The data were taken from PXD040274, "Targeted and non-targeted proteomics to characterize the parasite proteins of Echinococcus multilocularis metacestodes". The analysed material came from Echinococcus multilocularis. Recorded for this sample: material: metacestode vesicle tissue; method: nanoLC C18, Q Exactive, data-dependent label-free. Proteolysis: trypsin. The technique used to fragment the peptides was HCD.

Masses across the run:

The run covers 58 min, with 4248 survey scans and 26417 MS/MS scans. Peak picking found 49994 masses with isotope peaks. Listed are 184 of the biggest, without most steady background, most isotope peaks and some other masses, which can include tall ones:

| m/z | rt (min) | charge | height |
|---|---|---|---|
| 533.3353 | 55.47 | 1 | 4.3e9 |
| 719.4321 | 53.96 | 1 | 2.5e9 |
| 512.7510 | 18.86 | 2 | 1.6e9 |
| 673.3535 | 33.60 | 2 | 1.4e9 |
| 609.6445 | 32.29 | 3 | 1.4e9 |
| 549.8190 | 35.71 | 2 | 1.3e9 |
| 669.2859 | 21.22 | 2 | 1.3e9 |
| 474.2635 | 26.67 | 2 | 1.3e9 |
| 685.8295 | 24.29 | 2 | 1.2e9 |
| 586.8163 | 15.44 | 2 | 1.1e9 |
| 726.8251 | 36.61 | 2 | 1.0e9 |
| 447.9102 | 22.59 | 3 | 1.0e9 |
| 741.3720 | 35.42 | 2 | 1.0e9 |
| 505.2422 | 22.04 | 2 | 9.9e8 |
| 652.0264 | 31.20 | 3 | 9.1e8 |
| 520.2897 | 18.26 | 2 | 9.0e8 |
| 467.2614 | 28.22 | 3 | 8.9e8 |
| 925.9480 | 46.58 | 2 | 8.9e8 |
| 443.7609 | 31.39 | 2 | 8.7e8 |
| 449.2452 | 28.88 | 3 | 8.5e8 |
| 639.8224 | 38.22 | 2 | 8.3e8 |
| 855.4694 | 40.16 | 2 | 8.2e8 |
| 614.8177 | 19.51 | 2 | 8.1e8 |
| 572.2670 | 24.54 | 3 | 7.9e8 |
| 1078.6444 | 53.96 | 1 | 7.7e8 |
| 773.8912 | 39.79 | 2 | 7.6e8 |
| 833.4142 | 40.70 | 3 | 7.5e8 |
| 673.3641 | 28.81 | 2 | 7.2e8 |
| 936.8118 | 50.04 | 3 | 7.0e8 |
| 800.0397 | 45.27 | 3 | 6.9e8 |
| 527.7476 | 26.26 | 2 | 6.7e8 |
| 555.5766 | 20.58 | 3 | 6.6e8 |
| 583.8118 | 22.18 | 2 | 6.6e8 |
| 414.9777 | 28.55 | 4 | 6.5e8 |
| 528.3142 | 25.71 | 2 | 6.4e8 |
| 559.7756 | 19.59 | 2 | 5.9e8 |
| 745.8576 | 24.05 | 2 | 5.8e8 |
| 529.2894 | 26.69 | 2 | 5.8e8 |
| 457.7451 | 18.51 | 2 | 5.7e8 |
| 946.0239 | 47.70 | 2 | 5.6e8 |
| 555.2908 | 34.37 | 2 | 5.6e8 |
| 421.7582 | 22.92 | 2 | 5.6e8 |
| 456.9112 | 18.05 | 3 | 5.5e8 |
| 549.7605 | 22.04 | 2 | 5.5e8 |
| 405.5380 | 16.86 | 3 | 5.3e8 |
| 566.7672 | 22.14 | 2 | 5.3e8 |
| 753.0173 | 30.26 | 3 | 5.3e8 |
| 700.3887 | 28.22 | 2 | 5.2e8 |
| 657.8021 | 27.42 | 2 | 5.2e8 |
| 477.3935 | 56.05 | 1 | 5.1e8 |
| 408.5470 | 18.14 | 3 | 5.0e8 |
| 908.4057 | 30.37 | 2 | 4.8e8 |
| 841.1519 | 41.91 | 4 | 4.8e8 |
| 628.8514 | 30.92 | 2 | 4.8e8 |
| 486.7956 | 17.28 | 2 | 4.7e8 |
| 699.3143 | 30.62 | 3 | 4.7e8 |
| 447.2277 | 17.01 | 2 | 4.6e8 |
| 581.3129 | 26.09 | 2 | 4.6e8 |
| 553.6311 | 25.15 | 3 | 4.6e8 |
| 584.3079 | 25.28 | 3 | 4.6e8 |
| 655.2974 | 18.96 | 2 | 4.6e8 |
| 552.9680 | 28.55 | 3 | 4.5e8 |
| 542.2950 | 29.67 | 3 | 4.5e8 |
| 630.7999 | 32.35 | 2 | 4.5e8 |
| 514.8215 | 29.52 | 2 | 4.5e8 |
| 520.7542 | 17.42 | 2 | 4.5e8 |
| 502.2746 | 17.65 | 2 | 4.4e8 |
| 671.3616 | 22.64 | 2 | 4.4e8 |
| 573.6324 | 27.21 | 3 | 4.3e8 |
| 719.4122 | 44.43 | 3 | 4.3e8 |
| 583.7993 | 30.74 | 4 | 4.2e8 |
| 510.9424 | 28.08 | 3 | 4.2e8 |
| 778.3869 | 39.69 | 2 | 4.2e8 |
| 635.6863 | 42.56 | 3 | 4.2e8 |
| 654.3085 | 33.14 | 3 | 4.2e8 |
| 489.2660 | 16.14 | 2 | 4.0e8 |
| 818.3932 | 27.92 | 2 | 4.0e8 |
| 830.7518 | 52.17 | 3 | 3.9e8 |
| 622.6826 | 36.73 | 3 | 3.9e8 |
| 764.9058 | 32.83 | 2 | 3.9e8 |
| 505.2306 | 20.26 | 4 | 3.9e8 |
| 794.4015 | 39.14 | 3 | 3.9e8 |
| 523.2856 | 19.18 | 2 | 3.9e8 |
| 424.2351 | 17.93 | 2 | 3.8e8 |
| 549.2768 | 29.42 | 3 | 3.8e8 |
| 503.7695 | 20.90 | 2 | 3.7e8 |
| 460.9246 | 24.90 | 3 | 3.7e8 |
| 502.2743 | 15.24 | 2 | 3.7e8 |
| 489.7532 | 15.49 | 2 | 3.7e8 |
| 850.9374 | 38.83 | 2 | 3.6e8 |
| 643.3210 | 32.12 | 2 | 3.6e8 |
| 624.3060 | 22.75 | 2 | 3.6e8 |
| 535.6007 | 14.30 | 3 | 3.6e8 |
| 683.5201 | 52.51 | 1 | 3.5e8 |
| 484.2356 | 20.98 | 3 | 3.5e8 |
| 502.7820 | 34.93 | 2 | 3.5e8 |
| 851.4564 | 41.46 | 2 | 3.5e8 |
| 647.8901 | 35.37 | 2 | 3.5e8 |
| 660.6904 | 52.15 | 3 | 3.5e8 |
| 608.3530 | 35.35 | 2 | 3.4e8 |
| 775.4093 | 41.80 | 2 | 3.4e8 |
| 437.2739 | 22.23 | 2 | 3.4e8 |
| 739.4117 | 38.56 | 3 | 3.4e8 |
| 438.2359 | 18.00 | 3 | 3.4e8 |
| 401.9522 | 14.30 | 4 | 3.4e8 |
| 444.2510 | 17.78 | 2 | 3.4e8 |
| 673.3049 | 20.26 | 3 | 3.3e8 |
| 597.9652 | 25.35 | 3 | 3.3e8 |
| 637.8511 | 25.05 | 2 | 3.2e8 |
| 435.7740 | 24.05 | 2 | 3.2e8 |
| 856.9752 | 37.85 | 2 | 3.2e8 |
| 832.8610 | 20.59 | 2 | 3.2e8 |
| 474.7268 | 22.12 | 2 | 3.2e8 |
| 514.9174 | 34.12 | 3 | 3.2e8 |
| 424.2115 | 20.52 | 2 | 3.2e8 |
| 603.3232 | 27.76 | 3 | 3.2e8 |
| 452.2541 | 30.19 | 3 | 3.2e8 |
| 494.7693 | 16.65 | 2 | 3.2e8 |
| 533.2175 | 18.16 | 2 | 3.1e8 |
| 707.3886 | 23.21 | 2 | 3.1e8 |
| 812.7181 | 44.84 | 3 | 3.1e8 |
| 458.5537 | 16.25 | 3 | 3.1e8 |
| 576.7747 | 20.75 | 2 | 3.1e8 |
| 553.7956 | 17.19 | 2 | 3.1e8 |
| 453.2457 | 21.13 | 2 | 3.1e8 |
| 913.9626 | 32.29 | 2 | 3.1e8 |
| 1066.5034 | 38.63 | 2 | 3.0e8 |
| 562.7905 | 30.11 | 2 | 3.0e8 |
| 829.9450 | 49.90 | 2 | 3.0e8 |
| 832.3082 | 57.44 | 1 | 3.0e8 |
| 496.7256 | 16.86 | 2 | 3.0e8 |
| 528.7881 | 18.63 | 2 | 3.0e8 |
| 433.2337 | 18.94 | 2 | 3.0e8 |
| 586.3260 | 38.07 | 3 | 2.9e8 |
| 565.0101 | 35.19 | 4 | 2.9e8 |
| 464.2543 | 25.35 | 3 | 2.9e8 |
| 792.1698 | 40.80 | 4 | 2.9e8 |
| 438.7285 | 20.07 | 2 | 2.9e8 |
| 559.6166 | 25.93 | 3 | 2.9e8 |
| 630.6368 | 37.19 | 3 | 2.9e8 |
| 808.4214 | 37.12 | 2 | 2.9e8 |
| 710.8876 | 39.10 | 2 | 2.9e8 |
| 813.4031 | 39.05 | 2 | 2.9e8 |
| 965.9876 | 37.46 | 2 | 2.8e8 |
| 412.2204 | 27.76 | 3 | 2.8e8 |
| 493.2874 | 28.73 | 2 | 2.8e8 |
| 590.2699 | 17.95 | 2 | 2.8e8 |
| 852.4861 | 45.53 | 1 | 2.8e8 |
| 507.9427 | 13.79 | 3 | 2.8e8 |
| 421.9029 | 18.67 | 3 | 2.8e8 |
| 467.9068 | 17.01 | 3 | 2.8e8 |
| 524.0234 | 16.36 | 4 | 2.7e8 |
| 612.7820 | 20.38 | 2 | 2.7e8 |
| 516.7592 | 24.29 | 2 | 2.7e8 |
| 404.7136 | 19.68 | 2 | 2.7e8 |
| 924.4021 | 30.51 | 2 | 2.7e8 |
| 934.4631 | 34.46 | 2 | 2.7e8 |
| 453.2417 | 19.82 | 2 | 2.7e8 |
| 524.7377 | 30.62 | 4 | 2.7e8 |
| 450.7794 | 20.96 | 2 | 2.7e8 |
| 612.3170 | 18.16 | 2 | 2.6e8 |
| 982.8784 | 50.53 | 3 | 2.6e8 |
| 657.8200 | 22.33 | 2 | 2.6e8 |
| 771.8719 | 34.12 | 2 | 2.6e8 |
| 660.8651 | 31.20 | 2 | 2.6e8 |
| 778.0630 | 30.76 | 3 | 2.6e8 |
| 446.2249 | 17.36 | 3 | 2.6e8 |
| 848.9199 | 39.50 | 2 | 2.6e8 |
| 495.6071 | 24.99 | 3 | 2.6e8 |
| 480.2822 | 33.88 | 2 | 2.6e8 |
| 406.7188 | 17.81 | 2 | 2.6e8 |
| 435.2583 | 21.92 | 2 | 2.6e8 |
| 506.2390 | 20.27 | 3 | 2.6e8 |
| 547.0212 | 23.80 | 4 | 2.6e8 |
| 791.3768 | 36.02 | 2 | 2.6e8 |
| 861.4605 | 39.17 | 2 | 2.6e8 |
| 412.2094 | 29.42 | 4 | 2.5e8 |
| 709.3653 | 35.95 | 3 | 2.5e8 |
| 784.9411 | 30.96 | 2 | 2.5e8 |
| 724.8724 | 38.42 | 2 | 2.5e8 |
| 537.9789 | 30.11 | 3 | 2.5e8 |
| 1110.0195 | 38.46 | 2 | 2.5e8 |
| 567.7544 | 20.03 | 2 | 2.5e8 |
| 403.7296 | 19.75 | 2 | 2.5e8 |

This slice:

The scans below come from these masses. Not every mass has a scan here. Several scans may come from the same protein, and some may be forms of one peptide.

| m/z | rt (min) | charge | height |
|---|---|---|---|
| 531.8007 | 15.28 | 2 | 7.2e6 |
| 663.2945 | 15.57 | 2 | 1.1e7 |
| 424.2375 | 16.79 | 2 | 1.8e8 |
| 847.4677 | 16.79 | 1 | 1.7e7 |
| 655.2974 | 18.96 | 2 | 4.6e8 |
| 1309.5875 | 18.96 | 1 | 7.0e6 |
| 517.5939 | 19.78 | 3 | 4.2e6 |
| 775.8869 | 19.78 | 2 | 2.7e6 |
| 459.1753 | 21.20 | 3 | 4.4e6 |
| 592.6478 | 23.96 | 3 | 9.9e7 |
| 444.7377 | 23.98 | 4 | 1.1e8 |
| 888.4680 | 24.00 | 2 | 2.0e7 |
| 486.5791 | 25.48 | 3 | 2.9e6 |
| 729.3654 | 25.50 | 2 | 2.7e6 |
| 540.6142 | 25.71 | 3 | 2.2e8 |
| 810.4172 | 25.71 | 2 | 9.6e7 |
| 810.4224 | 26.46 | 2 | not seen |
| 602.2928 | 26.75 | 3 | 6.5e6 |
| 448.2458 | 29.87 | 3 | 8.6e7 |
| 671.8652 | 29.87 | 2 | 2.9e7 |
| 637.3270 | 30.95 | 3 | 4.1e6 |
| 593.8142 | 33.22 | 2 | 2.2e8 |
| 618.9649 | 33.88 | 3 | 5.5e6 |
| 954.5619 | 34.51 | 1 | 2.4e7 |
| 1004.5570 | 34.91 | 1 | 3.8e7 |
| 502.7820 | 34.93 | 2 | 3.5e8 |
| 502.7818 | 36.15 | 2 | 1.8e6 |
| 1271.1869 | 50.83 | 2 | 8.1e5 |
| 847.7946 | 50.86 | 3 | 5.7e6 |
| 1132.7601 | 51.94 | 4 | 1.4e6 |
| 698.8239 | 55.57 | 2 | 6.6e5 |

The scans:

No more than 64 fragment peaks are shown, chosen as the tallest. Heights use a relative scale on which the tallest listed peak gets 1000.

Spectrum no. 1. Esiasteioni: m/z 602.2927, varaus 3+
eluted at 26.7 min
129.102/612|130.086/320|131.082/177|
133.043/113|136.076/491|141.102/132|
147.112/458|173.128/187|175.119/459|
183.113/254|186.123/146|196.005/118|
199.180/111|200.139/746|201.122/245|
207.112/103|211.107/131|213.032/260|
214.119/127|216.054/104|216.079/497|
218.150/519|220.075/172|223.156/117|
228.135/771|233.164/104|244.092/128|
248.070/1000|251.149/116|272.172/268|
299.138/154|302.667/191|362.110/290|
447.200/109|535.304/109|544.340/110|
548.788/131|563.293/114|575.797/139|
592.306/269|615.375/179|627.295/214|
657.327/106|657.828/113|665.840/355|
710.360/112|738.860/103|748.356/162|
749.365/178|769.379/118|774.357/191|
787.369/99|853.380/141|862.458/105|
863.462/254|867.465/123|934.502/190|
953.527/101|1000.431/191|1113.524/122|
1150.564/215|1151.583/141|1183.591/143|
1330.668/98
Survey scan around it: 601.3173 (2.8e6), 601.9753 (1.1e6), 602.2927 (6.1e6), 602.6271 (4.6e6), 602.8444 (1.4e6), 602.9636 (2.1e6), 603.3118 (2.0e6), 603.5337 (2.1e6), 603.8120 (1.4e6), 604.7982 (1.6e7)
Possible sequences:
1. SC(+57.02)NIFSTQDHAAAAIAK, confident
Source protein: Adenosylhomocysteinase (EmuJ_000076900, A0A087VXV3)
Peak assignments:
248.070,b2
200.139,y2-H2O
129.102,y1-H2O
218.150,y2
147.112,y1
665.840,y13²⁺
130.086,y1-NH3
362.110,b3
592.306,y12²⁺
201.122,y2-NH3
615.375,y7
220.075,a2
1183.591,y12
548.788,y11²⁺
214.119,AAA internal
867.465,y9
657.828,y13-NH3²⁺ 13C
133.043,imm. C(cam)
544.340,y6
657.327,y13-NH3²⁺
1330.668,y13

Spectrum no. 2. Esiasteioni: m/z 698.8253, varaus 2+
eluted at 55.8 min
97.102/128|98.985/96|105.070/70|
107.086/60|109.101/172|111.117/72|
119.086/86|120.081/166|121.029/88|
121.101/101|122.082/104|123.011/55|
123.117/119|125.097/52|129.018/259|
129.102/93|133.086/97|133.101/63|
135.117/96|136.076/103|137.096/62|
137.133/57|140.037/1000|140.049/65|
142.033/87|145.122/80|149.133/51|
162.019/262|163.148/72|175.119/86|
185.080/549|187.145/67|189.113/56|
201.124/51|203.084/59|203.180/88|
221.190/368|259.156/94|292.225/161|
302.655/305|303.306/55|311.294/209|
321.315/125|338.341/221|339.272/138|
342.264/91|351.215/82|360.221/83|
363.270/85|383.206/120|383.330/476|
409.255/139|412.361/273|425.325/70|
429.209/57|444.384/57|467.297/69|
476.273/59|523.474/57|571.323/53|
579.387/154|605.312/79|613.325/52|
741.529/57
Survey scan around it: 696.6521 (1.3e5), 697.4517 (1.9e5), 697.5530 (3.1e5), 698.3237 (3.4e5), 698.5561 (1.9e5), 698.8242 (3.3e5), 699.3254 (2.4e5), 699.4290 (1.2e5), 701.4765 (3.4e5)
Possible sequences: none found

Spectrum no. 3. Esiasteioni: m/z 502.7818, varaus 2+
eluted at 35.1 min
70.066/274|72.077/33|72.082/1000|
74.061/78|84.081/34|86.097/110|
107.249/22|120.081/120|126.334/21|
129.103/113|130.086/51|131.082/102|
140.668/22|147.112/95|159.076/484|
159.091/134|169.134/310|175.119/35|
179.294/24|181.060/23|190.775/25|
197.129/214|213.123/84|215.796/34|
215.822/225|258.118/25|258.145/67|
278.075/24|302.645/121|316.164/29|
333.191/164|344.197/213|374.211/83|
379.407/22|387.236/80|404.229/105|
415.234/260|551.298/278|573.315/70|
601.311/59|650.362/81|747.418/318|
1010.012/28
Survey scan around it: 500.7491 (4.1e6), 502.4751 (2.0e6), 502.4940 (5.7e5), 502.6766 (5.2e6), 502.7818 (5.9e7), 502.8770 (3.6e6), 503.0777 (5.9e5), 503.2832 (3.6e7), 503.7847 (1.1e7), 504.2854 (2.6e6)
Possible sequences:
1. TGVPVFAWK, confident
Source protein: Adenosylhomocysteinase (EmuJ_000076900, A0A087VXV3)
Peak assignments:
72.082,imm. V
159.076,b2
747.418,y6
169.134,VP-CO internal
551.298,y4
70.066,imm. P
415.234,y7-NH3²⁺
197.129,VP internal
344.197,PVF internal
333.191,y2
159.091,imm. W
120.081,imm. F
129.103,y1-H2O
404.229,y3
131.082,a2
147.112,y1
374.211,y6²⁺
650.362,y5
74.061,a1
258.145,b3
601.311,PVFAW internal
130.086,y1-NH3
84.081,imm. K-NH3
316.164,y2-NH3

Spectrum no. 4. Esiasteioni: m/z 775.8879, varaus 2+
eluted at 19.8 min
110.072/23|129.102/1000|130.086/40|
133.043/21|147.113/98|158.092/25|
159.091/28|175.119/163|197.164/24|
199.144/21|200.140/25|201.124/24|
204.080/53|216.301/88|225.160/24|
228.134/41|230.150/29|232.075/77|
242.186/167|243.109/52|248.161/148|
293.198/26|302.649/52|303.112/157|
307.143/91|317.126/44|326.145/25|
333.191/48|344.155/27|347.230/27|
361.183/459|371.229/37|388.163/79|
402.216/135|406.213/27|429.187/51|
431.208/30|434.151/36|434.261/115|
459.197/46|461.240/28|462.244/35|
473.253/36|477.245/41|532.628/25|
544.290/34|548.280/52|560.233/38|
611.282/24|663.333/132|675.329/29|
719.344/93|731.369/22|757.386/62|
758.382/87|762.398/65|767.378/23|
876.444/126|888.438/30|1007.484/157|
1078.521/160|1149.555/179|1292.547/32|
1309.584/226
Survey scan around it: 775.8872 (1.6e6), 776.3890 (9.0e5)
Possible sequences:
1. LKC(+57.02)AAMNVNDSVTK, confident
Source protein: Adenosylhomocysteinase (EmuJ_000076900, A0A087VXV3)
Peak assignments:
129.102,y1-H2O
1309.584,y12
1149.555,y11
242.186,b2
1078.521,y10
1007.484,y9
303.112,C(+57.02)AA internal
248.161,y2
402.216,b3
663.333,y6
876.444,y8
434.261,y4
147.113,y1
719.344,y13²⁺
388.163,AAMN internal
762.398,y7
317.126,AMN internal
130.086,y1-NH3
434.151,C(+57.02)AAM internal
473.253,b4
544.290,b5
1292.547,y12-NH3
888.438,b8
431.208,KC(+57.02)AA internal
675.329,b6
230.150,y2-H2O
347.230,y3
225.160,b2-NH3
767.378,precursor-NH3²⁺
133.043,imm. C(cam)

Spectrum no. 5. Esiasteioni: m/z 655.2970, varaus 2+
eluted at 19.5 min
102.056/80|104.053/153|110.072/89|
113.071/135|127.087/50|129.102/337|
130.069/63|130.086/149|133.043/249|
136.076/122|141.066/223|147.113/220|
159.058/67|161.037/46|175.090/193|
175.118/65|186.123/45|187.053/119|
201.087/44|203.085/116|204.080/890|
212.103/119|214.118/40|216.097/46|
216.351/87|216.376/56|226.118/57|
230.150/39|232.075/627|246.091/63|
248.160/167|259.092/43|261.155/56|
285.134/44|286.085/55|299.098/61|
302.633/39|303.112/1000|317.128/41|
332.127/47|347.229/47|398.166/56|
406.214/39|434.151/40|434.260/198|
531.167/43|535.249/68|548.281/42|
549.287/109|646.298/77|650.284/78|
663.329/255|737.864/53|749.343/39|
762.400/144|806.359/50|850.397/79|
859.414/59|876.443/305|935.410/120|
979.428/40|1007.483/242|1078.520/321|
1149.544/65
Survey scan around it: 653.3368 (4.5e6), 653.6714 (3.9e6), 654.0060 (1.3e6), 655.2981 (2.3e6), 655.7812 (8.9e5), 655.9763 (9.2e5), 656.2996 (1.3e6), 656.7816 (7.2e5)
Against scan 4, this peptide measures about 241.18 Da lighter. Recurring here: scan 4's y2, y3, y4, y6, y7, y8, y9 and y10. Shifted by that mass: scan 4's b4 to 232.075 (b2 here), b5 to 303.112 (b3 here), b6 to 434.151 (b4 here).
Possible sequences:
1. C(+57.02)AAMNVNDSVTK, confident
Source protein: Adenosylhomocysteinase (EmuJ_000076900, A0A087VXV3)
Peak assignments:
303.112,b3
204.080,a2
232.075,b2
129.102,y1-H2O
1078.520,y10
876.443,y8
663.329,y6
133.043,a1
1007.483,y9
147.113,y1
434.260,y4
248.160,y2
104.053,imm. M
130.086,y1-NH3
762.400,y7
549.287,y5
646.298,precursor-H2O²⁺
246.091,MN internal
859.414,y8-NH3
347.229,y3
186.123,NV-CO internal
531.167,b5-NH3
317.128,AMN internal
434.151,b4
214.118,NV internal
230.150,y2-H2O
Apparently also in the isolation window: MAEETVDEC(+57.02)VK, 2+, precursor 655.78. Ions: b2 203.085, b3 332.127, y3 406.214, y5 650.284, y7 850.397

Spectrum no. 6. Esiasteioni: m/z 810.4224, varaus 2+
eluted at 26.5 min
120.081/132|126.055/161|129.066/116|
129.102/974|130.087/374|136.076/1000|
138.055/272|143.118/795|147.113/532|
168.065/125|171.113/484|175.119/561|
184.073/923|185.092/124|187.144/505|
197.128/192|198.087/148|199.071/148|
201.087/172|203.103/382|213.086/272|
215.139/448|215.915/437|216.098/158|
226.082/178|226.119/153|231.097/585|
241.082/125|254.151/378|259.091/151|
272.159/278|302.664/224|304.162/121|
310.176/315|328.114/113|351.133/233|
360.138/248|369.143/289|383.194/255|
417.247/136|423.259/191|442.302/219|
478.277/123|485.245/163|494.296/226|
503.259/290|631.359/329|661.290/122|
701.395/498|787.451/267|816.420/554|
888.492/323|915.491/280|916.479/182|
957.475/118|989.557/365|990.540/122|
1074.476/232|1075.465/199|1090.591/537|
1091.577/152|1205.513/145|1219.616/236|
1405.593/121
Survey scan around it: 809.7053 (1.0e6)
Possible sequences:
1. GITEETTTGVHALYK, fairly confident
Source protein: Adenosylhomocysteinase (EmuJ_000076900, A0A087VXV3)
Peak assignments:
136.076,imm. Y
129.102,y1-H2O
143.118,a2
1090.591,y10
147.113,y1
171.113,b2
254.151,b3-H2O
130.087,y1-NH3
989.557,y9
631.359,y5
888.492,y8
310.176,y2
272.159,b3
787.451,y7
383.194,b4-H2O
360.138,TEE internal
1219.616,y11
494.296,y4
423.259,y3

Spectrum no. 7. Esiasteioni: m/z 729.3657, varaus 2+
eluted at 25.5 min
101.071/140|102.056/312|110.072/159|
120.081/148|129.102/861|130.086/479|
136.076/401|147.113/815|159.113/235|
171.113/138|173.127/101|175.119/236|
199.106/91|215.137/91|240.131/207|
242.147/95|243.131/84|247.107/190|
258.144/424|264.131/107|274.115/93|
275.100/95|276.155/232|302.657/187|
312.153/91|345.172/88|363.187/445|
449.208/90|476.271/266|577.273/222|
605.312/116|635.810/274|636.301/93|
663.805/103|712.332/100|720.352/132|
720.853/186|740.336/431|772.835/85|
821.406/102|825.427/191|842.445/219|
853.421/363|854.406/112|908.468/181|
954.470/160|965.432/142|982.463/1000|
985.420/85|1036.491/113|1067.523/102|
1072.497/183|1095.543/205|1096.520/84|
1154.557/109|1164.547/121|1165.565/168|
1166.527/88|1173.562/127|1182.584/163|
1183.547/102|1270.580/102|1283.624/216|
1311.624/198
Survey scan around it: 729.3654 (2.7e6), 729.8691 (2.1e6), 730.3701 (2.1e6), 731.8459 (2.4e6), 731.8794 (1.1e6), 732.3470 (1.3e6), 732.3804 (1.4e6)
Possible sequences:
1. RYEQYIELSEK, confident
Source protein: Transmembrane protein 120b (EmuJ_000844300, A0A068Y8I7)
Peak assignments:
982.463,b7
129.102,y1-H2O
147.113,y1
130.086,y1-NH3
363.187,y3
740.336,b5
258.144,y2-H2O
136.076,imm. Y
853.421,b6
102.056,imm. E
476.271,y4
276.155,y2
577.273,b4
1283.624,y10-H2O
1095.543,b8
1311.624,b10
825.427,a6
720.853,precursor-NH3²⁺
1182.584,b9
954.470,a7
965.432,b7-NH3
101.071,imm. Q
605.312,y5

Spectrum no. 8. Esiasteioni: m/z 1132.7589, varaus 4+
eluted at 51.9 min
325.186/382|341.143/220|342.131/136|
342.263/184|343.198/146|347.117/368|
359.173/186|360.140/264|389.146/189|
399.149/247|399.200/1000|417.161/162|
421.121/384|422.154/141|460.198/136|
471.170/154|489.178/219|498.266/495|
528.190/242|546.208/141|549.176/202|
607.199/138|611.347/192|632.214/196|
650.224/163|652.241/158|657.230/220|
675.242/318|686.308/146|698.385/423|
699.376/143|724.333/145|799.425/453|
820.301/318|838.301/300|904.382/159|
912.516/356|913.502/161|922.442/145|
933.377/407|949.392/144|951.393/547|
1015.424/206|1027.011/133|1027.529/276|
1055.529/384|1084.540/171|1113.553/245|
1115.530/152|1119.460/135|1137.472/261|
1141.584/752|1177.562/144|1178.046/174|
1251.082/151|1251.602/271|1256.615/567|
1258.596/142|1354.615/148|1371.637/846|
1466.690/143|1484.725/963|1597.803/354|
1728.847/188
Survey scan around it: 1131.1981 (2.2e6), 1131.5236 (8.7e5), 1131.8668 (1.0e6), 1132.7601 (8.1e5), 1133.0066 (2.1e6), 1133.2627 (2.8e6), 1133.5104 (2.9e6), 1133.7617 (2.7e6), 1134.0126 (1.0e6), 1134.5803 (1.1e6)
Possible sequences:
1. GETEEEYLWC(+57.02)MEQTLQFEDGPLNMILDDGGDLTSLVHDK, confident
Source protein: Adenosylhomocysteinase (EmuJ_000076900, A0A087VXV3)
Peak assignments:
399.200,y3
1484.725,y14
1371.637,y13
1141.584,y11
1256.615,y12
951.393,b8
498.266,y4
799.425,y7
698.385,y6
933.377,b8-H2O
421.121,C(+57.02)ME internal
1055.529,y20²⁺
325.186,PLN internal
347.117,WC(+57.02) internal
912.516,y8
1597.803,y15
675.242,b6
820.301,b7-H2O
838.301,b7
1027.529,y9
360.140,ETE internal
1137.472,b9
399.149,b4-H2O
528.190,b5-H2O
657.230,b6-H2O
549.176,C(+57.02)MEQ internal
611.347,y5
389.146,MEQ internal
1728.847,y16
359.173,LNM internal
417.161,b4
1251.082,y23²⁺
1354.615,y13-NH3
343.198,QTL internal
1177.562,y22²⁺
1466.690,y14-H2O
422.154,EEY internal
546.208,b5
607.199,WC(+57.02)ME internal
342.131,ETE-H2O internal
460.198,LWC(+57.02) internal
1119.460,b9-H2O
1027.011,y19²⁺

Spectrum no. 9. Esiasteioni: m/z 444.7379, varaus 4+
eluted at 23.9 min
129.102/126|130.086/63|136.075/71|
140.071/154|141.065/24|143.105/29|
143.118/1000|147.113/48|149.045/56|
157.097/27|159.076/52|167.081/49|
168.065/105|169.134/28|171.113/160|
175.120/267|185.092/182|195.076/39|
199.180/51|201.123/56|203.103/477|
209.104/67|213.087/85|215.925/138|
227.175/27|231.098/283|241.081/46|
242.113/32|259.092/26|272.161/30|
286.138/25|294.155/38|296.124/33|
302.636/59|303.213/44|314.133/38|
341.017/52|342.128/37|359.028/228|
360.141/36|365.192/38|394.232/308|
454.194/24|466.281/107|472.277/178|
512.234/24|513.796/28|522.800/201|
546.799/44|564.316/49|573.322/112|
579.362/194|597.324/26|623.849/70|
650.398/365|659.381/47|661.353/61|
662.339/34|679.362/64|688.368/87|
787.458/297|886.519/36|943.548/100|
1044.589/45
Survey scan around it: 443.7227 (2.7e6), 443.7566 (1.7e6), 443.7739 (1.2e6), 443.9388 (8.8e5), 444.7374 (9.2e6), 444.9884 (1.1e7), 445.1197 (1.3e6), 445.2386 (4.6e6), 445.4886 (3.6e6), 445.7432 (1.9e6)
Compared with scan 6, the neutral mass is about 156.09 Da heavier. Recurring here: scan 6's b2 and b3. Shifted by that mass: scan 6's y1 to 303.213 (y2 here), y2 to 466.281 (y3 here), y3 to 579.362 (y4 here), y4 to 650.398 (y5 here), y5 to 787.458 (y6 here).
Possible sequences:
1. GITEETTTGVHALYKR, confident
Source protein: Adenosylhomocysteinase (EmuJ_000076900, A0A087VXV3)
Peak assignments:
143.118,a2
203.103,TT internal
650.398,y5
394.232,y6²⁺
787.458,y6
231.098,TE internal
175.120,y1
522.800,y9²⁺
579.362,y4
185.092,TT-H2O internal
472.277,y8²⁺
171.113,b2
129.102,GV-CO internal
573.322,y10²⁺
466.281,y3
943.548,y8
688.368,y12²⁺
213.087,TE-H2O internal
136.075,imm. Y
623.849,y11²⁺
209.104,HA internal
679.362,y12-H2O²⁺
159.076,TG internal
564.316,y10-H2O²⁺
241.081,EE-H2O internal
1044.589,y9
303.213,y2
365.192,GVHA internal
294.155,GVH internal
342.128,TEE-H2O internal
886.519,y7
360.141,TEE internal
272.161,b3
513.796,y9-H2O²⁺
157.097,GV internal
259.092,EE internal
512.234,b5-H2O
141.065,TG-H2O internal

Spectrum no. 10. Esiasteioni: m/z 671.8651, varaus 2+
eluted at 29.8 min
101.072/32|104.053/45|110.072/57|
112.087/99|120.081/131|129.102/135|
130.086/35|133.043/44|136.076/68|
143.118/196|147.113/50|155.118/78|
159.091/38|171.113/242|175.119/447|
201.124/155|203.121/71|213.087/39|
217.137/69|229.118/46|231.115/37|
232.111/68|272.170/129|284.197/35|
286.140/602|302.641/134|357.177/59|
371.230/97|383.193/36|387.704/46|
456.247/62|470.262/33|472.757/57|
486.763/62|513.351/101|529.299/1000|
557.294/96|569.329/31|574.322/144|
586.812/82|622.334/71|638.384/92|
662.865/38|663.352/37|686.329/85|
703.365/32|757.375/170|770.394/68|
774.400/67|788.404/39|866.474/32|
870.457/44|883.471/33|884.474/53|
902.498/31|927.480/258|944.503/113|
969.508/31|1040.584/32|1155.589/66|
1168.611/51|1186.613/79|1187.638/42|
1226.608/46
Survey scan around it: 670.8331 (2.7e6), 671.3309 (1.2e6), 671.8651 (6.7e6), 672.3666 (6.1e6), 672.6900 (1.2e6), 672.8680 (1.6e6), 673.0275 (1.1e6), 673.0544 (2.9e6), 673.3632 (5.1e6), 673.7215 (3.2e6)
Possible sequences:
1. VADIGLAEWGRR, confident
Source protein: Adenosylhomocysteinase (EmuJ_000076900, A0A087VXV3)
Peak assignments:
529.299,y9²⁺
286.140,b3
175.119,y1
927.480,y8-NH3
171.113,b2
143.118,a2
757.375,y6-NH3
201.124,DI-CO internal
574.322,y4
944.503,y8
112.087,imm. R-NH3
557.294,y4-NH3
586.812,y10²⁺
622.334,y11²⁺
774.400,y6
1155.589,y10-NH3
456.247,b5
357.177,ADIG internal
472.757,y8²⁺
1168.611,b11
229.118,DI internal
387.704,y6²⁺
870.457,y7-NH3
662.865,precursor-H2O²⁺
159.091,imm. W
663.352,precursor-NH3²⁺
284.197,IGL internal
703.365,y5
569.329,b6

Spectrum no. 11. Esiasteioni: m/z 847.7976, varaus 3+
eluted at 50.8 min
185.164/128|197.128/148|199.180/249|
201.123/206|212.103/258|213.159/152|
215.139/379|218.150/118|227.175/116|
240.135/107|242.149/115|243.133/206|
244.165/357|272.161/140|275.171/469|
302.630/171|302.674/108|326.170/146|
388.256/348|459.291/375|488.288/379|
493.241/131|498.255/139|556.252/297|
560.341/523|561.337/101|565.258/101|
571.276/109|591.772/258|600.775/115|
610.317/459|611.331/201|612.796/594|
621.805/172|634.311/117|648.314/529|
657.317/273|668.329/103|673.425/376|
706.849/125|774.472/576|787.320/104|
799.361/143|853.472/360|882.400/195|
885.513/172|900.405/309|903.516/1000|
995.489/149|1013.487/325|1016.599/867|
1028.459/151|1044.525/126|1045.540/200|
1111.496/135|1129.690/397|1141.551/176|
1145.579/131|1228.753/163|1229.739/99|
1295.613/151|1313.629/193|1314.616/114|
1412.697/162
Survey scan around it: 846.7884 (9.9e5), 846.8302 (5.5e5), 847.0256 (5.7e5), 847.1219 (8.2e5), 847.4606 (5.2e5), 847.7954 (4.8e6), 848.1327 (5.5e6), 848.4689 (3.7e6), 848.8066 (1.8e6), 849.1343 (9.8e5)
Possible sequences:
1. ISGC(+57.02)LHMTIQTAVLIETLTALGAK, confident
Source protein: Adenosylhomocysteinase (EmuJ_000076900, A0A087VXV3)
Peak assignments:
903.516,y9
1016.599,y10
612.796,b11-H2O²⁺
774.472,y8
648.314,b12-H2O²⁺
560.341,y6
275.171,y3
1129.690,y11
215.139,TI internal
673.425,y7
459.291,y5
388.256,y4
1013.487,b9
900.405,b8
657.317,b12²⁺
199.180,LI-CO internal
201.123,b2
243.133,IE internal
882.400,b8-H2O
1313.629,b12
1141.551,b10
621.805,b11²⁺
885.513,y9-H2O
1228.753,y12
1412.697,b13
213.159,VL internal
1295.613,b12-H2O
995.489,b9-H2O
197.128,TI-H2O internal
799.361,b7
272.161,y6-NH3²⁺
185.164,VL-CO internal
706.849,b13²⁺
218.150,y2
227.175,LI internal
242.149,IQ internal
571.276,b10²⁺
240.135,b3-H2O
668.329,b6

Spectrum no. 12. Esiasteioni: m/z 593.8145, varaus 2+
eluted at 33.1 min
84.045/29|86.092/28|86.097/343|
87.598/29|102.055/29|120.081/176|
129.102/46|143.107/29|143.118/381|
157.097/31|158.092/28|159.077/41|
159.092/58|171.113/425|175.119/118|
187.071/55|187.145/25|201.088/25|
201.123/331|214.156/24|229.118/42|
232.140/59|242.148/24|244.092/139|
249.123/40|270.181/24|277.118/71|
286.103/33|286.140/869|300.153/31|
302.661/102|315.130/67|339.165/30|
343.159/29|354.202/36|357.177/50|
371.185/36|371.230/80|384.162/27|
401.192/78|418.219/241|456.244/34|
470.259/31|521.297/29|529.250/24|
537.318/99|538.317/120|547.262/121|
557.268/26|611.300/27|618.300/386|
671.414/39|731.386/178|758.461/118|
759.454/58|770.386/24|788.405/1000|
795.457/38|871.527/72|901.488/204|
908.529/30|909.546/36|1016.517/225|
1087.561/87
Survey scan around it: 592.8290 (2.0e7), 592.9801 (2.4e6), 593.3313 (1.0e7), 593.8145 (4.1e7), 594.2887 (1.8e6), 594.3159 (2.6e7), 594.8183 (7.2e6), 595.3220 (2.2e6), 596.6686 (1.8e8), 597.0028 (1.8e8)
Compared with scan 10, the neutral mass is about 156.10 Da lighter. The peaks in common include that scan's b2, b3, b5 and y1. Shifted by that mass: that scan's y4 to 418.219 (y3 here), y5 to 547.262 (y4 here), y6 to 618.300 (y5 here), y8 to 788.405 (y7 here).
Possible sequences:
1. VADIGLAEWGR, confident
Source protein: Adenosylhomocysteinase (EmuJ_000076900, A0A087VXV3)
Peak assignments:
788.405,y7
286.140,b3
171.113,b2
618.300,y5
143.118,a2
86.097,imm. L/I
201.123,DI-CO internal
418.219,y3
1016.517,y9
901.488,y8
731.386,y6
547.262,y4
175.119,y1
1087.561,y10
401.192,y3-NH3
232.140,y2
159.092,imm. W
187.071,AD internal
357.177,ADIG internal
229.118,DI internal
159.077,AD-CO internal
456.244,b5
300.153,ADI internal
84.045,imm. E-H2O
102.055,imm. E
158.092,y1-NH3
201.088,AE internal
242.148,GLA internal
529.250,y4-H2O

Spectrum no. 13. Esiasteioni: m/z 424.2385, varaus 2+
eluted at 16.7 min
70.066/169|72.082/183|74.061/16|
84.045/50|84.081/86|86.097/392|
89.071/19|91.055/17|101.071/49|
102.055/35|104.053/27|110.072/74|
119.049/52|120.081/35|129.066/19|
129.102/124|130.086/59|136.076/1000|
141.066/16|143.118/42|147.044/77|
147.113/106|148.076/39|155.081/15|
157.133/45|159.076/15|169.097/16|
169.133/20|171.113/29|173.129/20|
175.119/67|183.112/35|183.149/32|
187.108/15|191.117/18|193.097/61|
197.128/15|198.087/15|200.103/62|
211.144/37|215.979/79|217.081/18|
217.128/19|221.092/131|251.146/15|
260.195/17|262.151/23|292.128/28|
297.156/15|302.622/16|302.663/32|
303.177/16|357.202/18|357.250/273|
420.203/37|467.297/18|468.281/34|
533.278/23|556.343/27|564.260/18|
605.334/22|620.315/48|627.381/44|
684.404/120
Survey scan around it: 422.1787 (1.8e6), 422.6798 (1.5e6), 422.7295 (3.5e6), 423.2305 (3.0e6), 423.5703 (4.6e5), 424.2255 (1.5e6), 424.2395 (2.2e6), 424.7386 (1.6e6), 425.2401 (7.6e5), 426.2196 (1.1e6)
Possible sequences:
1. YGAAQPLK, confident
Source protein: Adenosylhomocysteinase (EmuJ_000076900, A0A087VXV3)
Peak assignments:
136.076,imm. Y
86.097,imm. L/I
357.250,y3
70.066,imm. P
221.092,b2
129.102,y1-H2O
684.404,y7
147.113,y1
84.081,imm. K-NH3
200.103,AQ internal
193.097,a2
130.086,y1-NH3
84.045,imm. Q-NH3
101.071,imm. Q
627.381,y6
211.144,PL internal
468.281,y4-NH3
183.149,PL-CO internal
292.128,b3
556.343,y5
129.066,GA internal
467.297,y4-H2O
260.195,y2
297.156,AQP internal

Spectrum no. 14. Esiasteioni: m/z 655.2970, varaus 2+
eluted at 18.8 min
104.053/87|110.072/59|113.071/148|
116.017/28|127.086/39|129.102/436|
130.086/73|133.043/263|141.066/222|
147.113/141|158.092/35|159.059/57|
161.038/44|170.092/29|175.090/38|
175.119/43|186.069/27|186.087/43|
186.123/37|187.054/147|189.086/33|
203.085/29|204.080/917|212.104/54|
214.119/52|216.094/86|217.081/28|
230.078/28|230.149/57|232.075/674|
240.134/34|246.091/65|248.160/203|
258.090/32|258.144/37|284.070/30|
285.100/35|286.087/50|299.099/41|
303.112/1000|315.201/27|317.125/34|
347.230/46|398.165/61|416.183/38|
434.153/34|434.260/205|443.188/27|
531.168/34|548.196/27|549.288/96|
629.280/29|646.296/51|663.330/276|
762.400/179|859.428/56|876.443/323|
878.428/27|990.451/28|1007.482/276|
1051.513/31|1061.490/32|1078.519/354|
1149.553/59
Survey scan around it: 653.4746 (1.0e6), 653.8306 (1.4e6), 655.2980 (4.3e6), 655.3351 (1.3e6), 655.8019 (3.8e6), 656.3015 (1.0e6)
The same precursor as scan 5. Recurring here: that scan's y3, y4, y5, y6, y7, y8, y9 and y10.
Possible sequences:
1. C(+57.02)AAMNVNDSVTK, confident
Source protein: Adenosylhomocysteinase (EmuJ_000076900, A0A087VXV3)
Peak assignments:
303.112,b3
204.080,a2
232.075,b2
129.102,y1-H2O
1078.519,y10
876.443,y8
663.330,y6
1007.482,y9
133.043,a1
434.260,y4
248.160,y2
762.400,y7
147.113,y1
549.288,y5
104.053,imm. M
130.086,y1-NH3
246.091,MN internal
1149.553,y11
230.149,y2-H2O
214.119,NV internal
646.296,precursor-H2O²⁺
347.230,y3
175.090,AM-CO internal
186.123,NV-CO internal
285.100,b3-H2O
531.168,b5-NH3
434.153,b4
317.125,AMN internal
1061.490,y10-NH3
203.085,AM internal
230.078,ND internal
990.451,y9-NH3
443.188,NVND internal
548.196,b5

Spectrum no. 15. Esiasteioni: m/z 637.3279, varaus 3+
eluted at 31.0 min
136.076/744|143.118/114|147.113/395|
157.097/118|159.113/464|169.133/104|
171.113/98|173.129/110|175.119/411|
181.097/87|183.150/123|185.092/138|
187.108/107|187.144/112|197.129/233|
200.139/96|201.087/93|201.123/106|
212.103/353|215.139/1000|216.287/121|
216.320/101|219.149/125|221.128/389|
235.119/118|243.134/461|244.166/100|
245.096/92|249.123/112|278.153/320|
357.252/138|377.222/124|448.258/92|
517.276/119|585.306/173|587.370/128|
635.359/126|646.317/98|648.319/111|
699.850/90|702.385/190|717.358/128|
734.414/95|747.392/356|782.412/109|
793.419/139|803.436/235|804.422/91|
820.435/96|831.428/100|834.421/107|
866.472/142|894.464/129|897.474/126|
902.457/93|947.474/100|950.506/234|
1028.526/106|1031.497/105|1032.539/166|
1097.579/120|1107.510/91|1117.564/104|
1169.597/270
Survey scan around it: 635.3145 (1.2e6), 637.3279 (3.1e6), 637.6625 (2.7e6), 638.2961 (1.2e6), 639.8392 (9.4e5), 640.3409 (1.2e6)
Possible sequences:
1. LESSPNIHDQVELAVMK, confident
Source protein: Transmembrane protein 120b (EmuJ_000844300, A0A068Y8I7)
Peak assignments:
215.139,a2
243.134,b2
147.113,y1
747.392,y13²⁺
278.153,y2
1169.597,y10
585.306,y10²⁺
1032.539,y9
377.222,y3
834.421,y15²⁺
448.258,y4

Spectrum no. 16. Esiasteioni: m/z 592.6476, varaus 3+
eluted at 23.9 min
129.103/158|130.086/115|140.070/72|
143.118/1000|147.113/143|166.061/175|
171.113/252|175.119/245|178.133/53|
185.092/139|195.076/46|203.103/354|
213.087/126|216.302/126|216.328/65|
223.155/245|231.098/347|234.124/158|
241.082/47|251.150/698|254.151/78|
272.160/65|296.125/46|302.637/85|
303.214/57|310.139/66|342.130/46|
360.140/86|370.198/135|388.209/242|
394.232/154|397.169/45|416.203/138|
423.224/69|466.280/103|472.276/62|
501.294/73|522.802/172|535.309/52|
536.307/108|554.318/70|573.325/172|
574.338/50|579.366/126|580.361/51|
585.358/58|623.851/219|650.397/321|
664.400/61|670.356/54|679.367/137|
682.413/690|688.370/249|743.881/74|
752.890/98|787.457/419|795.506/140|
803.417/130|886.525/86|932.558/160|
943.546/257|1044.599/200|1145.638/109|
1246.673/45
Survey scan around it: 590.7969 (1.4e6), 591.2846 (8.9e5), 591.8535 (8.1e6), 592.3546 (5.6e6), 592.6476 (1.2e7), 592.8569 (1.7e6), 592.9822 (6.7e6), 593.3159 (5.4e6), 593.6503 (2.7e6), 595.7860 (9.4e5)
Same neutral mass as scan 9, in a different charge state and at about the same time. Shared peaks include that scan's y7, y8, y8²⁺, y9, y9²⁺, y10²⁺, y11²⁺ and y12²⁺.
Possible sequences:
1. GITEETTTGVHALYKR, confident
Source protein: Adenosylhomocysteinase (EmuJ_000076900, A0A087VXV3)
Peak assignments:
143.118,a2
787.457,y6
203.103,TT internal
231.098,TE internal
650.397,y5
943.546,y8
171.113,b2
688.370,y12²⁺
175.119,y1
623.851,y11²⁺
1044.599,y9
573.325,y10²⁺
522.802,y9²⁺
394.232,y6²⁺
185.092,TT-H2O internal
679.367,y12-H2O²⁺
803.417,y14²⁺
213.087,TE-H2O internal
579.366,y4
1145.638,y10
466.280,y3
752.890,y13²⁺
886.525,y7
360.140,TEE internal
254.151,b3-H2O
743.881,y13-H2O²⁺
272.160,b3
472.276,y8²⁺
303.214,y2
342.130,TEE-H2O internal
Apparently also in the isolation window: LHHLPPDLLK, 2+, precursor 591.85. Ions: y1 147.113, b2 251.150, b3 388.209, b4 501.294, y5 585.358, y6 682.413, y8 932.558

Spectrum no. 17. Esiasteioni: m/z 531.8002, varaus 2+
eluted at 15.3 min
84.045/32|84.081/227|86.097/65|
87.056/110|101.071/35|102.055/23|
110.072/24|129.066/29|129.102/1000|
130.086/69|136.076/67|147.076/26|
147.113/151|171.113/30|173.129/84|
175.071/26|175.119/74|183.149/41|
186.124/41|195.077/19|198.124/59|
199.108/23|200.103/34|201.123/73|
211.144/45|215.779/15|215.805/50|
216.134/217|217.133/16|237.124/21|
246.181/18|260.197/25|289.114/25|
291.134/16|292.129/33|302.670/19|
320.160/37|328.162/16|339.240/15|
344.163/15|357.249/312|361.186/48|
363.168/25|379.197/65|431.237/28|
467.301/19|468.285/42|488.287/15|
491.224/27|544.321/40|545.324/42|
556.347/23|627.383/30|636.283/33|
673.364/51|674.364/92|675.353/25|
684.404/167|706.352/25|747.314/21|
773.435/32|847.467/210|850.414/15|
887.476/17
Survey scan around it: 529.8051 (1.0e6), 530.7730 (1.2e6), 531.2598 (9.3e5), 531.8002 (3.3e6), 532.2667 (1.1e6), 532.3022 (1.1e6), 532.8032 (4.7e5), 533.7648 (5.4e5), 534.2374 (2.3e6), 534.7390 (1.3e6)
Relative to scan 13, the neutral mass is about 215.12 Da heavier. Recurring here: that scan's y1, y2, y3, y5, y6 and y7.
Possible sequences:
1. SKYGAAQPLK, confident
Source protein: Adenosylhomocysteinase (EmuJ_000076900, A0A087VXV3)
Peak assignments:
129.102,y1-H2O
357.249,y3
84.081,imm. K-NH3
216.134,b2
847.467,y8
684.404,y7
147.113,y1
130.086,y1-NH3
136.076,imm. Y
379.197,b3
86.097,imm. L/I
198.124,b2-H2O
361.186,b3-H2O
468.285,y4-NH3
101.071,imm. Q
200.103,GAA internal
292.129,YGA internal
84.045,imm. Q-NH3
627.383,y6
260.197,y2
363.168,YGAA internal
706.352,b7
199.108,b2-NH3
556.347,y5
467.301,y4-H2O
328.162,GAAQ internal
488.287,y9²⁺
339.240,y3-H2O

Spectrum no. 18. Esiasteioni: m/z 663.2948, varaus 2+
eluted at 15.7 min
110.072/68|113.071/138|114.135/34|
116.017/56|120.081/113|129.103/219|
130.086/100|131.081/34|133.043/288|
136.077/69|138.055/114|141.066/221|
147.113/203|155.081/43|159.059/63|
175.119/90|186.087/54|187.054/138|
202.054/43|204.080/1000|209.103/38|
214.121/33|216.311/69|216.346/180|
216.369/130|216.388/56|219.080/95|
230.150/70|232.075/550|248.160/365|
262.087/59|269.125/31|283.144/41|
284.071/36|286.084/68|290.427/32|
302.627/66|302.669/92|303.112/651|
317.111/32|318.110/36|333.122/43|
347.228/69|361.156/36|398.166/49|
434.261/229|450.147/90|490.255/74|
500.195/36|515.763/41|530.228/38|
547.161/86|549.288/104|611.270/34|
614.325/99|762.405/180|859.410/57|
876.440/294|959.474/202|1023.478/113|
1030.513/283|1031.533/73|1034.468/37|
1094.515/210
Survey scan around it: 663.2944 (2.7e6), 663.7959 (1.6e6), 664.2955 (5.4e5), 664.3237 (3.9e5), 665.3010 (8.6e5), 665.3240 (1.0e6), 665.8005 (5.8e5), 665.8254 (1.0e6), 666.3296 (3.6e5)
Compared with scan 5, the neutral mass is about 16.00 Da heavier. Shared peaks include that scan's b3, y1, y2, y3, y4, y5, y7 and y8. Moved by the same mass: that scan's b4 to 450.147, y9 to 1023.478, y10 to 1094.515.
Possible sequences:
1. C(+57.02)AAM(+15.99)NVNDSVTK, confident
Source protein: Adenosylhomocysteinase (EmuJ_000076900, A0A087VXV3)
Peak assignments:
204.080,a2
303.112,b3
232.075,b2
248.160,y2
876.440,y8
133.043,a1
1030.513,y10-CH4SO
434.261,y4
129.103,y1-H2O
1094.515,y10
147.113,y1
959.474,y9-CH4SO
762.405,y7
1023.478,y9
549.288,y5
130.086,y1-NH3
219.080,AM(+15.99) internal
450.147,b4
547.161,b5-NH3
230.150,y2-H2O
347.228,y3
262.087,M(+15.99)N internal
859.410,y8-NH3
333.122,AM(+15.99)N internal
361.156,M(+15.99)NV internal
500.195,b5-CH4SO
214.121,NV internal
317.111,NDS internal

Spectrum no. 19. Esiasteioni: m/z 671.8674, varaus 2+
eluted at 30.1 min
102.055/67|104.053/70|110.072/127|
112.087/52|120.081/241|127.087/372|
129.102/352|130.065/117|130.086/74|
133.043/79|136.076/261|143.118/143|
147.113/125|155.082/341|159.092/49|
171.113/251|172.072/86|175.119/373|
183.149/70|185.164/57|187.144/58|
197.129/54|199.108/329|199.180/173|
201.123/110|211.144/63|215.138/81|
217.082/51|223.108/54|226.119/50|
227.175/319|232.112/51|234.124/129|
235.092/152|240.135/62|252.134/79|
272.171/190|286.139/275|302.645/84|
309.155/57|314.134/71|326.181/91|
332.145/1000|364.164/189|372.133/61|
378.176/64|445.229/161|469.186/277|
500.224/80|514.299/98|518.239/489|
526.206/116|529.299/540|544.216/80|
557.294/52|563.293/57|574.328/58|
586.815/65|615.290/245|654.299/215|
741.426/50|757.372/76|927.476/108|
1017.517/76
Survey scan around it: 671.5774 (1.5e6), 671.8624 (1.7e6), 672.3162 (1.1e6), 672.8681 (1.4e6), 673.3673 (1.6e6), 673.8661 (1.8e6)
The same precursor as scan 10 and at about the same time. Shared peaks include that scan's b2, b3, y1, y9²⁺ and y10²⁺.
Possible sequences:
1. VADIGLAEWGRR, fairly confident
Source protein: Adenosylhomocysteinase (EmuJ_000076900, A0A087VXV3)
Peak assignments:
529.299,y9²⁺
175.119,y1
286.139,b3
171.113,b2
143.118,a2
927.476,y8-NH3
757.372,y6-NH3
102.055,imm. E
586.815,y10²⁺
557.294,y4-NH3
112.087,imm. R-NH3
159.092,imm. W

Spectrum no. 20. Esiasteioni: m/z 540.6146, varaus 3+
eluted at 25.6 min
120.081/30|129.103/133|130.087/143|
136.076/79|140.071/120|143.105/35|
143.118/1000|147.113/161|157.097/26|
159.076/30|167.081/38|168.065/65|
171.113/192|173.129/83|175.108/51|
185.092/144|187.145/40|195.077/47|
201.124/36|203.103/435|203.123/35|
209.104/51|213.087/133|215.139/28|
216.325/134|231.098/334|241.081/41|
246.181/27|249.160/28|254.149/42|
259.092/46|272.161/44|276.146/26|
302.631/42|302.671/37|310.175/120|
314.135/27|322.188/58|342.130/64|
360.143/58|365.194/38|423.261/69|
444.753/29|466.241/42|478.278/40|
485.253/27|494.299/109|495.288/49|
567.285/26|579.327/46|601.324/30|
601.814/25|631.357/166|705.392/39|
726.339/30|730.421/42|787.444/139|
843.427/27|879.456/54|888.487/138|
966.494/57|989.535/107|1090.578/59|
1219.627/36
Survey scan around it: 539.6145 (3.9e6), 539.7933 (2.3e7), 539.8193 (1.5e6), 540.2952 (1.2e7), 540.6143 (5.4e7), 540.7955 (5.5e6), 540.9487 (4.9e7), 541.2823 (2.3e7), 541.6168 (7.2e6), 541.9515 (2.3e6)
Same neutral mass as scan 6, in a different charge state. Shared peaks include that scan's y3, y4, y5, y7, y8, y9, y10 and y11.
Possible sequences:
1. GITEETTTGVHALYK, confident
Source protein: Adenosylhomocysteinase (EmuJ_000076900, A0A087VXV3)
Peak assignments:
143.118,a2
203.103,TT internal
231.098,TE internal
171.113,b2
631.357,y5
147.113,y1
185.092,TT-H2O internal
130.087,y1-NH3
787.444,y7
888.487,y8
213.087,TE-H2O internal
129.103,y1-H2O
310.175,y2
494.299,y4
989.535,y9
136.076,imm. Y
423.261,y3
1090.578,y10
322.188,HAL internal
175.108,TT-CO internal
209.104,HA internal
259.092,EE internal
272.161,b3
730.421,y6
254.149,b3-H2O
241.081,EE-H2O internal
187.145,IT-CO internal
365.194,GVHA internal
1219.627,y11
601.324,y11-H2O²⁺
159.076,TG internal
444.753,y8²⁺
215.139,IT internal
485.253,HALY internal
157.097,GV internal
601.814,y11-NH3²⁺

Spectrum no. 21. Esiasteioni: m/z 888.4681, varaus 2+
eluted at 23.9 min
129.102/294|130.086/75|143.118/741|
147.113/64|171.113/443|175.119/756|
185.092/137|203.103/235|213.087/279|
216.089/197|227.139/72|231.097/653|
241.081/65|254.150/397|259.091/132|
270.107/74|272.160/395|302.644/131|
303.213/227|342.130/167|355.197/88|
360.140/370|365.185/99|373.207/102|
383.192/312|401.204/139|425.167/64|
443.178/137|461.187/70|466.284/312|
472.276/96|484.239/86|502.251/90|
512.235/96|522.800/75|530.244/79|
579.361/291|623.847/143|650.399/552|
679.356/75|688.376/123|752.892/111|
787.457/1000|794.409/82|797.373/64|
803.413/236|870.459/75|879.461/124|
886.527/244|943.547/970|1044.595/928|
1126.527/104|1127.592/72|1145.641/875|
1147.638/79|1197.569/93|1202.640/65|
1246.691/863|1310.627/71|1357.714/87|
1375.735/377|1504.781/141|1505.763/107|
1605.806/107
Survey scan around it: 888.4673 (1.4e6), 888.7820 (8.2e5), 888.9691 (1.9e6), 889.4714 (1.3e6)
Same neutral mass as scan 16, in a different charge state and at about the same time. Recurring here: that scan's y8²⁺, y9, y9²⁺, y10, y11²⁺, y12²⁺, y13²⁺ and y14²⁺.
Possible sequences:
1. GITEETTTGVHALYKR, confident
Source protein: Adenosylhomocysteinase (EmuJ_000076900, A0A087VXV3)
Peak assignments:
787.457,y6
943.547,y8
1044.595,y9
1145.641,y10
1246.691,y11
175.119,y1
143.118,a2
231.097,TE internal
650.399,y5
171.113,b2
254.150,b3-H2O
272.160,b3
1375.735,y12
360.140,TEE internal
466.284,y3
383.192,b4-H2O
579.361,y4
213.087,TE-H2O internal
886.527,y7
803.413,y14²⁺
203.103,TT internal
303.213,y2
342.130,TEE-H2O internal
623.847,y11²⁺
1504.781,y13
401.204,b4
185.092,TT-H2O internal
259.091,EE internal
879.461,precursor-H2O²⁺
688.376,y12²⁺
752.892,y13²⁺
1605.806,y14
1126.527,b11
373.207,a4
472.276,y8²⁺
512.235,b5-H2O
1197.569,b12
502.251,a5
1357.714,y12-H2O
794.409,y14-H2O²⁺
530.244,b5
679.356,y12-H2O²⁺
522.800,y9²⁺
461.187,TEET internal
241.081,EE-H2O internal

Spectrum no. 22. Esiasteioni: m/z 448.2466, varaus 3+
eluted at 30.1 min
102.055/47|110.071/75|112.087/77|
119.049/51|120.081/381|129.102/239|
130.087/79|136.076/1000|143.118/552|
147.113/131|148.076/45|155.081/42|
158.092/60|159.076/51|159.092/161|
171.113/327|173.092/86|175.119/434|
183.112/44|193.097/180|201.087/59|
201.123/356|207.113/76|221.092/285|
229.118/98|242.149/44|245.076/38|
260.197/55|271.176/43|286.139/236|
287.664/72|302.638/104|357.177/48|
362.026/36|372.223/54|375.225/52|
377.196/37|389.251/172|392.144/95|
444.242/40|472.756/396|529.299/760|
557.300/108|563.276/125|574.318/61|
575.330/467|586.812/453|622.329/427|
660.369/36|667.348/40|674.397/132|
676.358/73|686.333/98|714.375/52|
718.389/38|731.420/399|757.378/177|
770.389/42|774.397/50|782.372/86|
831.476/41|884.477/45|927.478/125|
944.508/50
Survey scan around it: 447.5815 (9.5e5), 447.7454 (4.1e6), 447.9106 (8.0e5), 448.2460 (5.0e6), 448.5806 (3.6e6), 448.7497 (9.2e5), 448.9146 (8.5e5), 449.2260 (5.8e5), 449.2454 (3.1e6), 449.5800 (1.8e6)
The same neutral mass as scan 19, at another charge and at about the same time. Shared peaks include scan 19's b2, b3, y1, y9²⁺ and y10²⁺.
Possible sequences:
1. VADIGLAEWGRR, confident
Source protein: Adenosylhomocysteinase (EmuJ_000076900, A0A087VXV3)
Peak assignments:
529.299,y9²⁺
143.118,a2
586.812,y10²⁺
175.119,y1
622.329,y11²⁺
472.756,y8²⁺
201.123,DI-CO internal
171.113,b2
286.139,b3
757.378,y6-NH3
159.092,imm. W
927.478,y8-NH3
557.300,y4-NH3
686.333,y5-NH3
229.118,DI internal
173.092,AE-CO internal
112.087,imm. R-NH3
287.664,y4²⁺
574.318,y4
158.092,y1-NH3
201.087,AE internal
944.508,y8
774.397,y6
357.177,ADIG internal
102.055,imm. E
242.149,GLA internal
444.242,y7²⁺

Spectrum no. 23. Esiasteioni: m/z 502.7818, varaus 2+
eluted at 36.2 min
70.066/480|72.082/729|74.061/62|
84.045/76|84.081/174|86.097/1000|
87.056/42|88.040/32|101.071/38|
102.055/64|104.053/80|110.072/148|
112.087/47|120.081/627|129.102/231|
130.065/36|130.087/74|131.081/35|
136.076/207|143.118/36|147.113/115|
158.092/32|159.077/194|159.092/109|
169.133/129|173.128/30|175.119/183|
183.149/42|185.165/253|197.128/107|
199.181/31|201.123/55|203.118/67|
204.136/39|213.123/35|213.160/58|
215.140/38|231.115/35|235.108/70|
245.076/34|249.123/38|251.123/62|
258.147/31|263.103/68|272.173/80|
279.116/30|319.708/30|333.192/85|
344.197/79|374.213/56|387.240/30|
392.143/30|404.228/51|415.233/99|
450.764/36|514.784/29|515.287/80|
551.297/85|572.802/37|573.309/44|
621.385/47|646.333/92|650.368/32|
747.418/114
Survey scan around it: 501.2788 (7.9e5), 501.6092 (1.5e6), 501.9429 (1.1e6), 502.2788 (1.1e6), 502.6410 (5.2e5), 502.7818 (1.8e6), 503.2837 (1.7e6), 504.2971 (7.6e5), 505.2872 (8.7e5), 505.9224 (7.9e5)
The same precursor as scan 3. The peaks in common include that scan's b3, y1, y2, y3, y4, y5, y6 and y6²⁺.
Possible sequences:
1. TGVPVFAWK, confident
Source protein: Adenosylhomocysteinase (EmuJ_000076900, A0A087VXV3)
Peak assignments:
72.082,imm. V
120.081,imm. F
70.066,imm. P
129.102,y1-H2O
159.077,b2
84.081,imm. K-NH3
169.133,VP-CO internal
147.113,y1
747.418,y6
159.092,imm. W
197.128,VP internal
415.233,y7-NH3²⁺
333.192,y2
551.297,y4
344.197,PVF internal
130.087,y1-NH3
74.061,a1
374.213,y6²⁺
404.228,y3
131.081,a2
650.368,y5
258.147,b3

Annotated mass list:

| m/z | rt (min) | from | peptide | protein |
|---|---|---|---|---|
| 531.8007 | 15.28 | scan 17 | SKYGAAQPLK | Adenosylhomocysteinase (A0A087VXV3) |
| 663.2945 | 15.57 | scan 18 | C(+57.02)AAM(+15.99)NVNDSVTK | Adenosylhomocysteinase (A0A087VXV3) |
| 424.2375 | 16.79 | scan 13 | YGAAQPLK | Adenosylhomocysteinase (A0A087VXV3) |
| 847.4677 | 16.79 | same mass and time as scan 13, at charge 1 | YGAAQPLK | Adenosylhomocysteinase (A0A087VXV3) |
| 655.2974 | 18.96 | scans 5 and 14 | C(+57.02)AAMNVNDSVTK | Adenosylhomocysteinase (A0A087VXV3) |
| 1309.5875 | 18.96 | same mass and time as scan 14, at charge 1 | C(+57.02)AAMNVNDSVTK | Adenosylhomocysteinase (A0A087VXV3) |
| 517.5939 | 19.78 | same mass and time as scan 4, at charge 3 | LKC(+57.02)AAMNVNDSVTK | Adenosylhomocysteinase (A0A087VXV3) |
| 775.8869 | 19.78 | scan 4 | LKC(+57.02)AAMNVNDSVTK | Adenosylhomocysteinase (A0A087VXV3) |
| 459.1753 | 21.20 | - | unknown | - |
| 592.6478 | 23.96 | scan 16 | GITEETTTGVHALYKR | Adenosylhomocysteinase (A0A087VXV3) |
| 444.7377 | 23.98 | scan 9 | GITEETTTGVHALYKR | Adenosylhomocysteinase (A0A087VXV3) |
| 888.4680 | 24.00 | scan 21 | GITEETTTGVHALYKR | Adenosylhomocysteinase (A0A087VXV3) |
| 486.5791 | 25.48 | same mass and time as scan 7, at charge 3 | RYEQYIELSEK | Transmembrane protein 120b (A0A068Y8I7) |
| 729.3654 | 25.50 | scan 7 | RYEQYIELSEK | Transmembrane protein 120b (A0A068Y8I7) |
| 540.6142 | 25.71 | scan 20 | GITEETTTGVHALYK | Adenosylhomocysteinase (A0A087VXV3) |
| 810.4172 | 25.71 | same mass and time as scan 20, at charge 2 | GITEETTTGVHALYK | Adenosylhomocysteinase (A0A087VXV3) |
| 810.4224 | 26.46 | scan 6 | GITEETTTGVHALYK | Adenosylhomocysteinase (A0A087VXV3) |
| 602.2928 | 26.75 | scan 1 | SC(+57.02)NIFSTQDHAAAAIAK | Adenosylhomocysteinase (A0A087VXV3) |
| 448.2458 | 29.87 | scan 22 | VADIGLAEWGRR | Adenosylhomocysteinase (A0A087VXV3) |
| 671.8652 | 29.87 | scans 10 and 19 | VADIGLAEWGRR | Adenosylhomocysteinase (A0A087VXV3) |
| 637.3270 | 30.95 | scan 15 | LESSPNIHDQVELAVMK | Transmembrane protein 120b (A0A068Y8I7) |
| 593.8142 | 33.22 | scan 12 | VADIGLAEWGR | Adenosylhomocysteinase (A0A087VXV3) |
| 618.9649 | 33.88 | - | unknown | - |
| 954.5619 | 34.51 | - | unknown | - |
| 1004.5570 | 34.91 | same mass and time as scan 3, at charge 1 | TGVPVFAWK | Adenosylhomocysteinase (A0A087VXV3) |
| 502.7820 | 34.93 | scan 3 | TGVPVFAWK | Adenosylhomocysteinase (A0A087VXV3) |
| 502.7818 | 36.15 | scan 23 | TGVPVFAWK | Adenosylhomocysteinase (A0A087VXV3) |
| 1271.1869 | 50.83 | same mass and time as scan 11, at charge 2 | ISGC(+57.02)LHMTIQTAVLIETLTALGAK | Adenosylhomocysteinase (A0A087VXV3) |
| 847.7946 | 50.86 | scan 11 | ISGC(+57.02)LHMTIQTAVLIETLTALGAK | Adenosylhomocysteinase (A0A087VXV3) |
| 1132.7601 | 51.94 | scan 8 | GETEEEYLWC(+57.02)MEQTLQFEDGPLNMILDDGGDLTSLVHDK | Adenosylhomocysteinase (A0A087VXV3) |
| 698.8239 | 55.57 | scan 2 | unknown | - |

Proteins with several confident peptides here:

- Scans 1, 3, 4, 5, 6, 8, 9, 10, 11, 12, 13, 14, 16, 17, 18, 19, 20, 21, 22 and 23: 12 peptides of Adenosylhomocysteinase (EmuJ_000076900, A0A087VXV3). These scans cover residues 7-18, 35-44, 48-71, 76-140, 150-165 and 171-184 of its 438 residues.
- Scans 7 and 15: 2 peptides of Transmembrane protein 120b (EmuJ_000844300, A0A068Y8I7). These scans cover residues 21-31 and 60-76 of its 359 residues.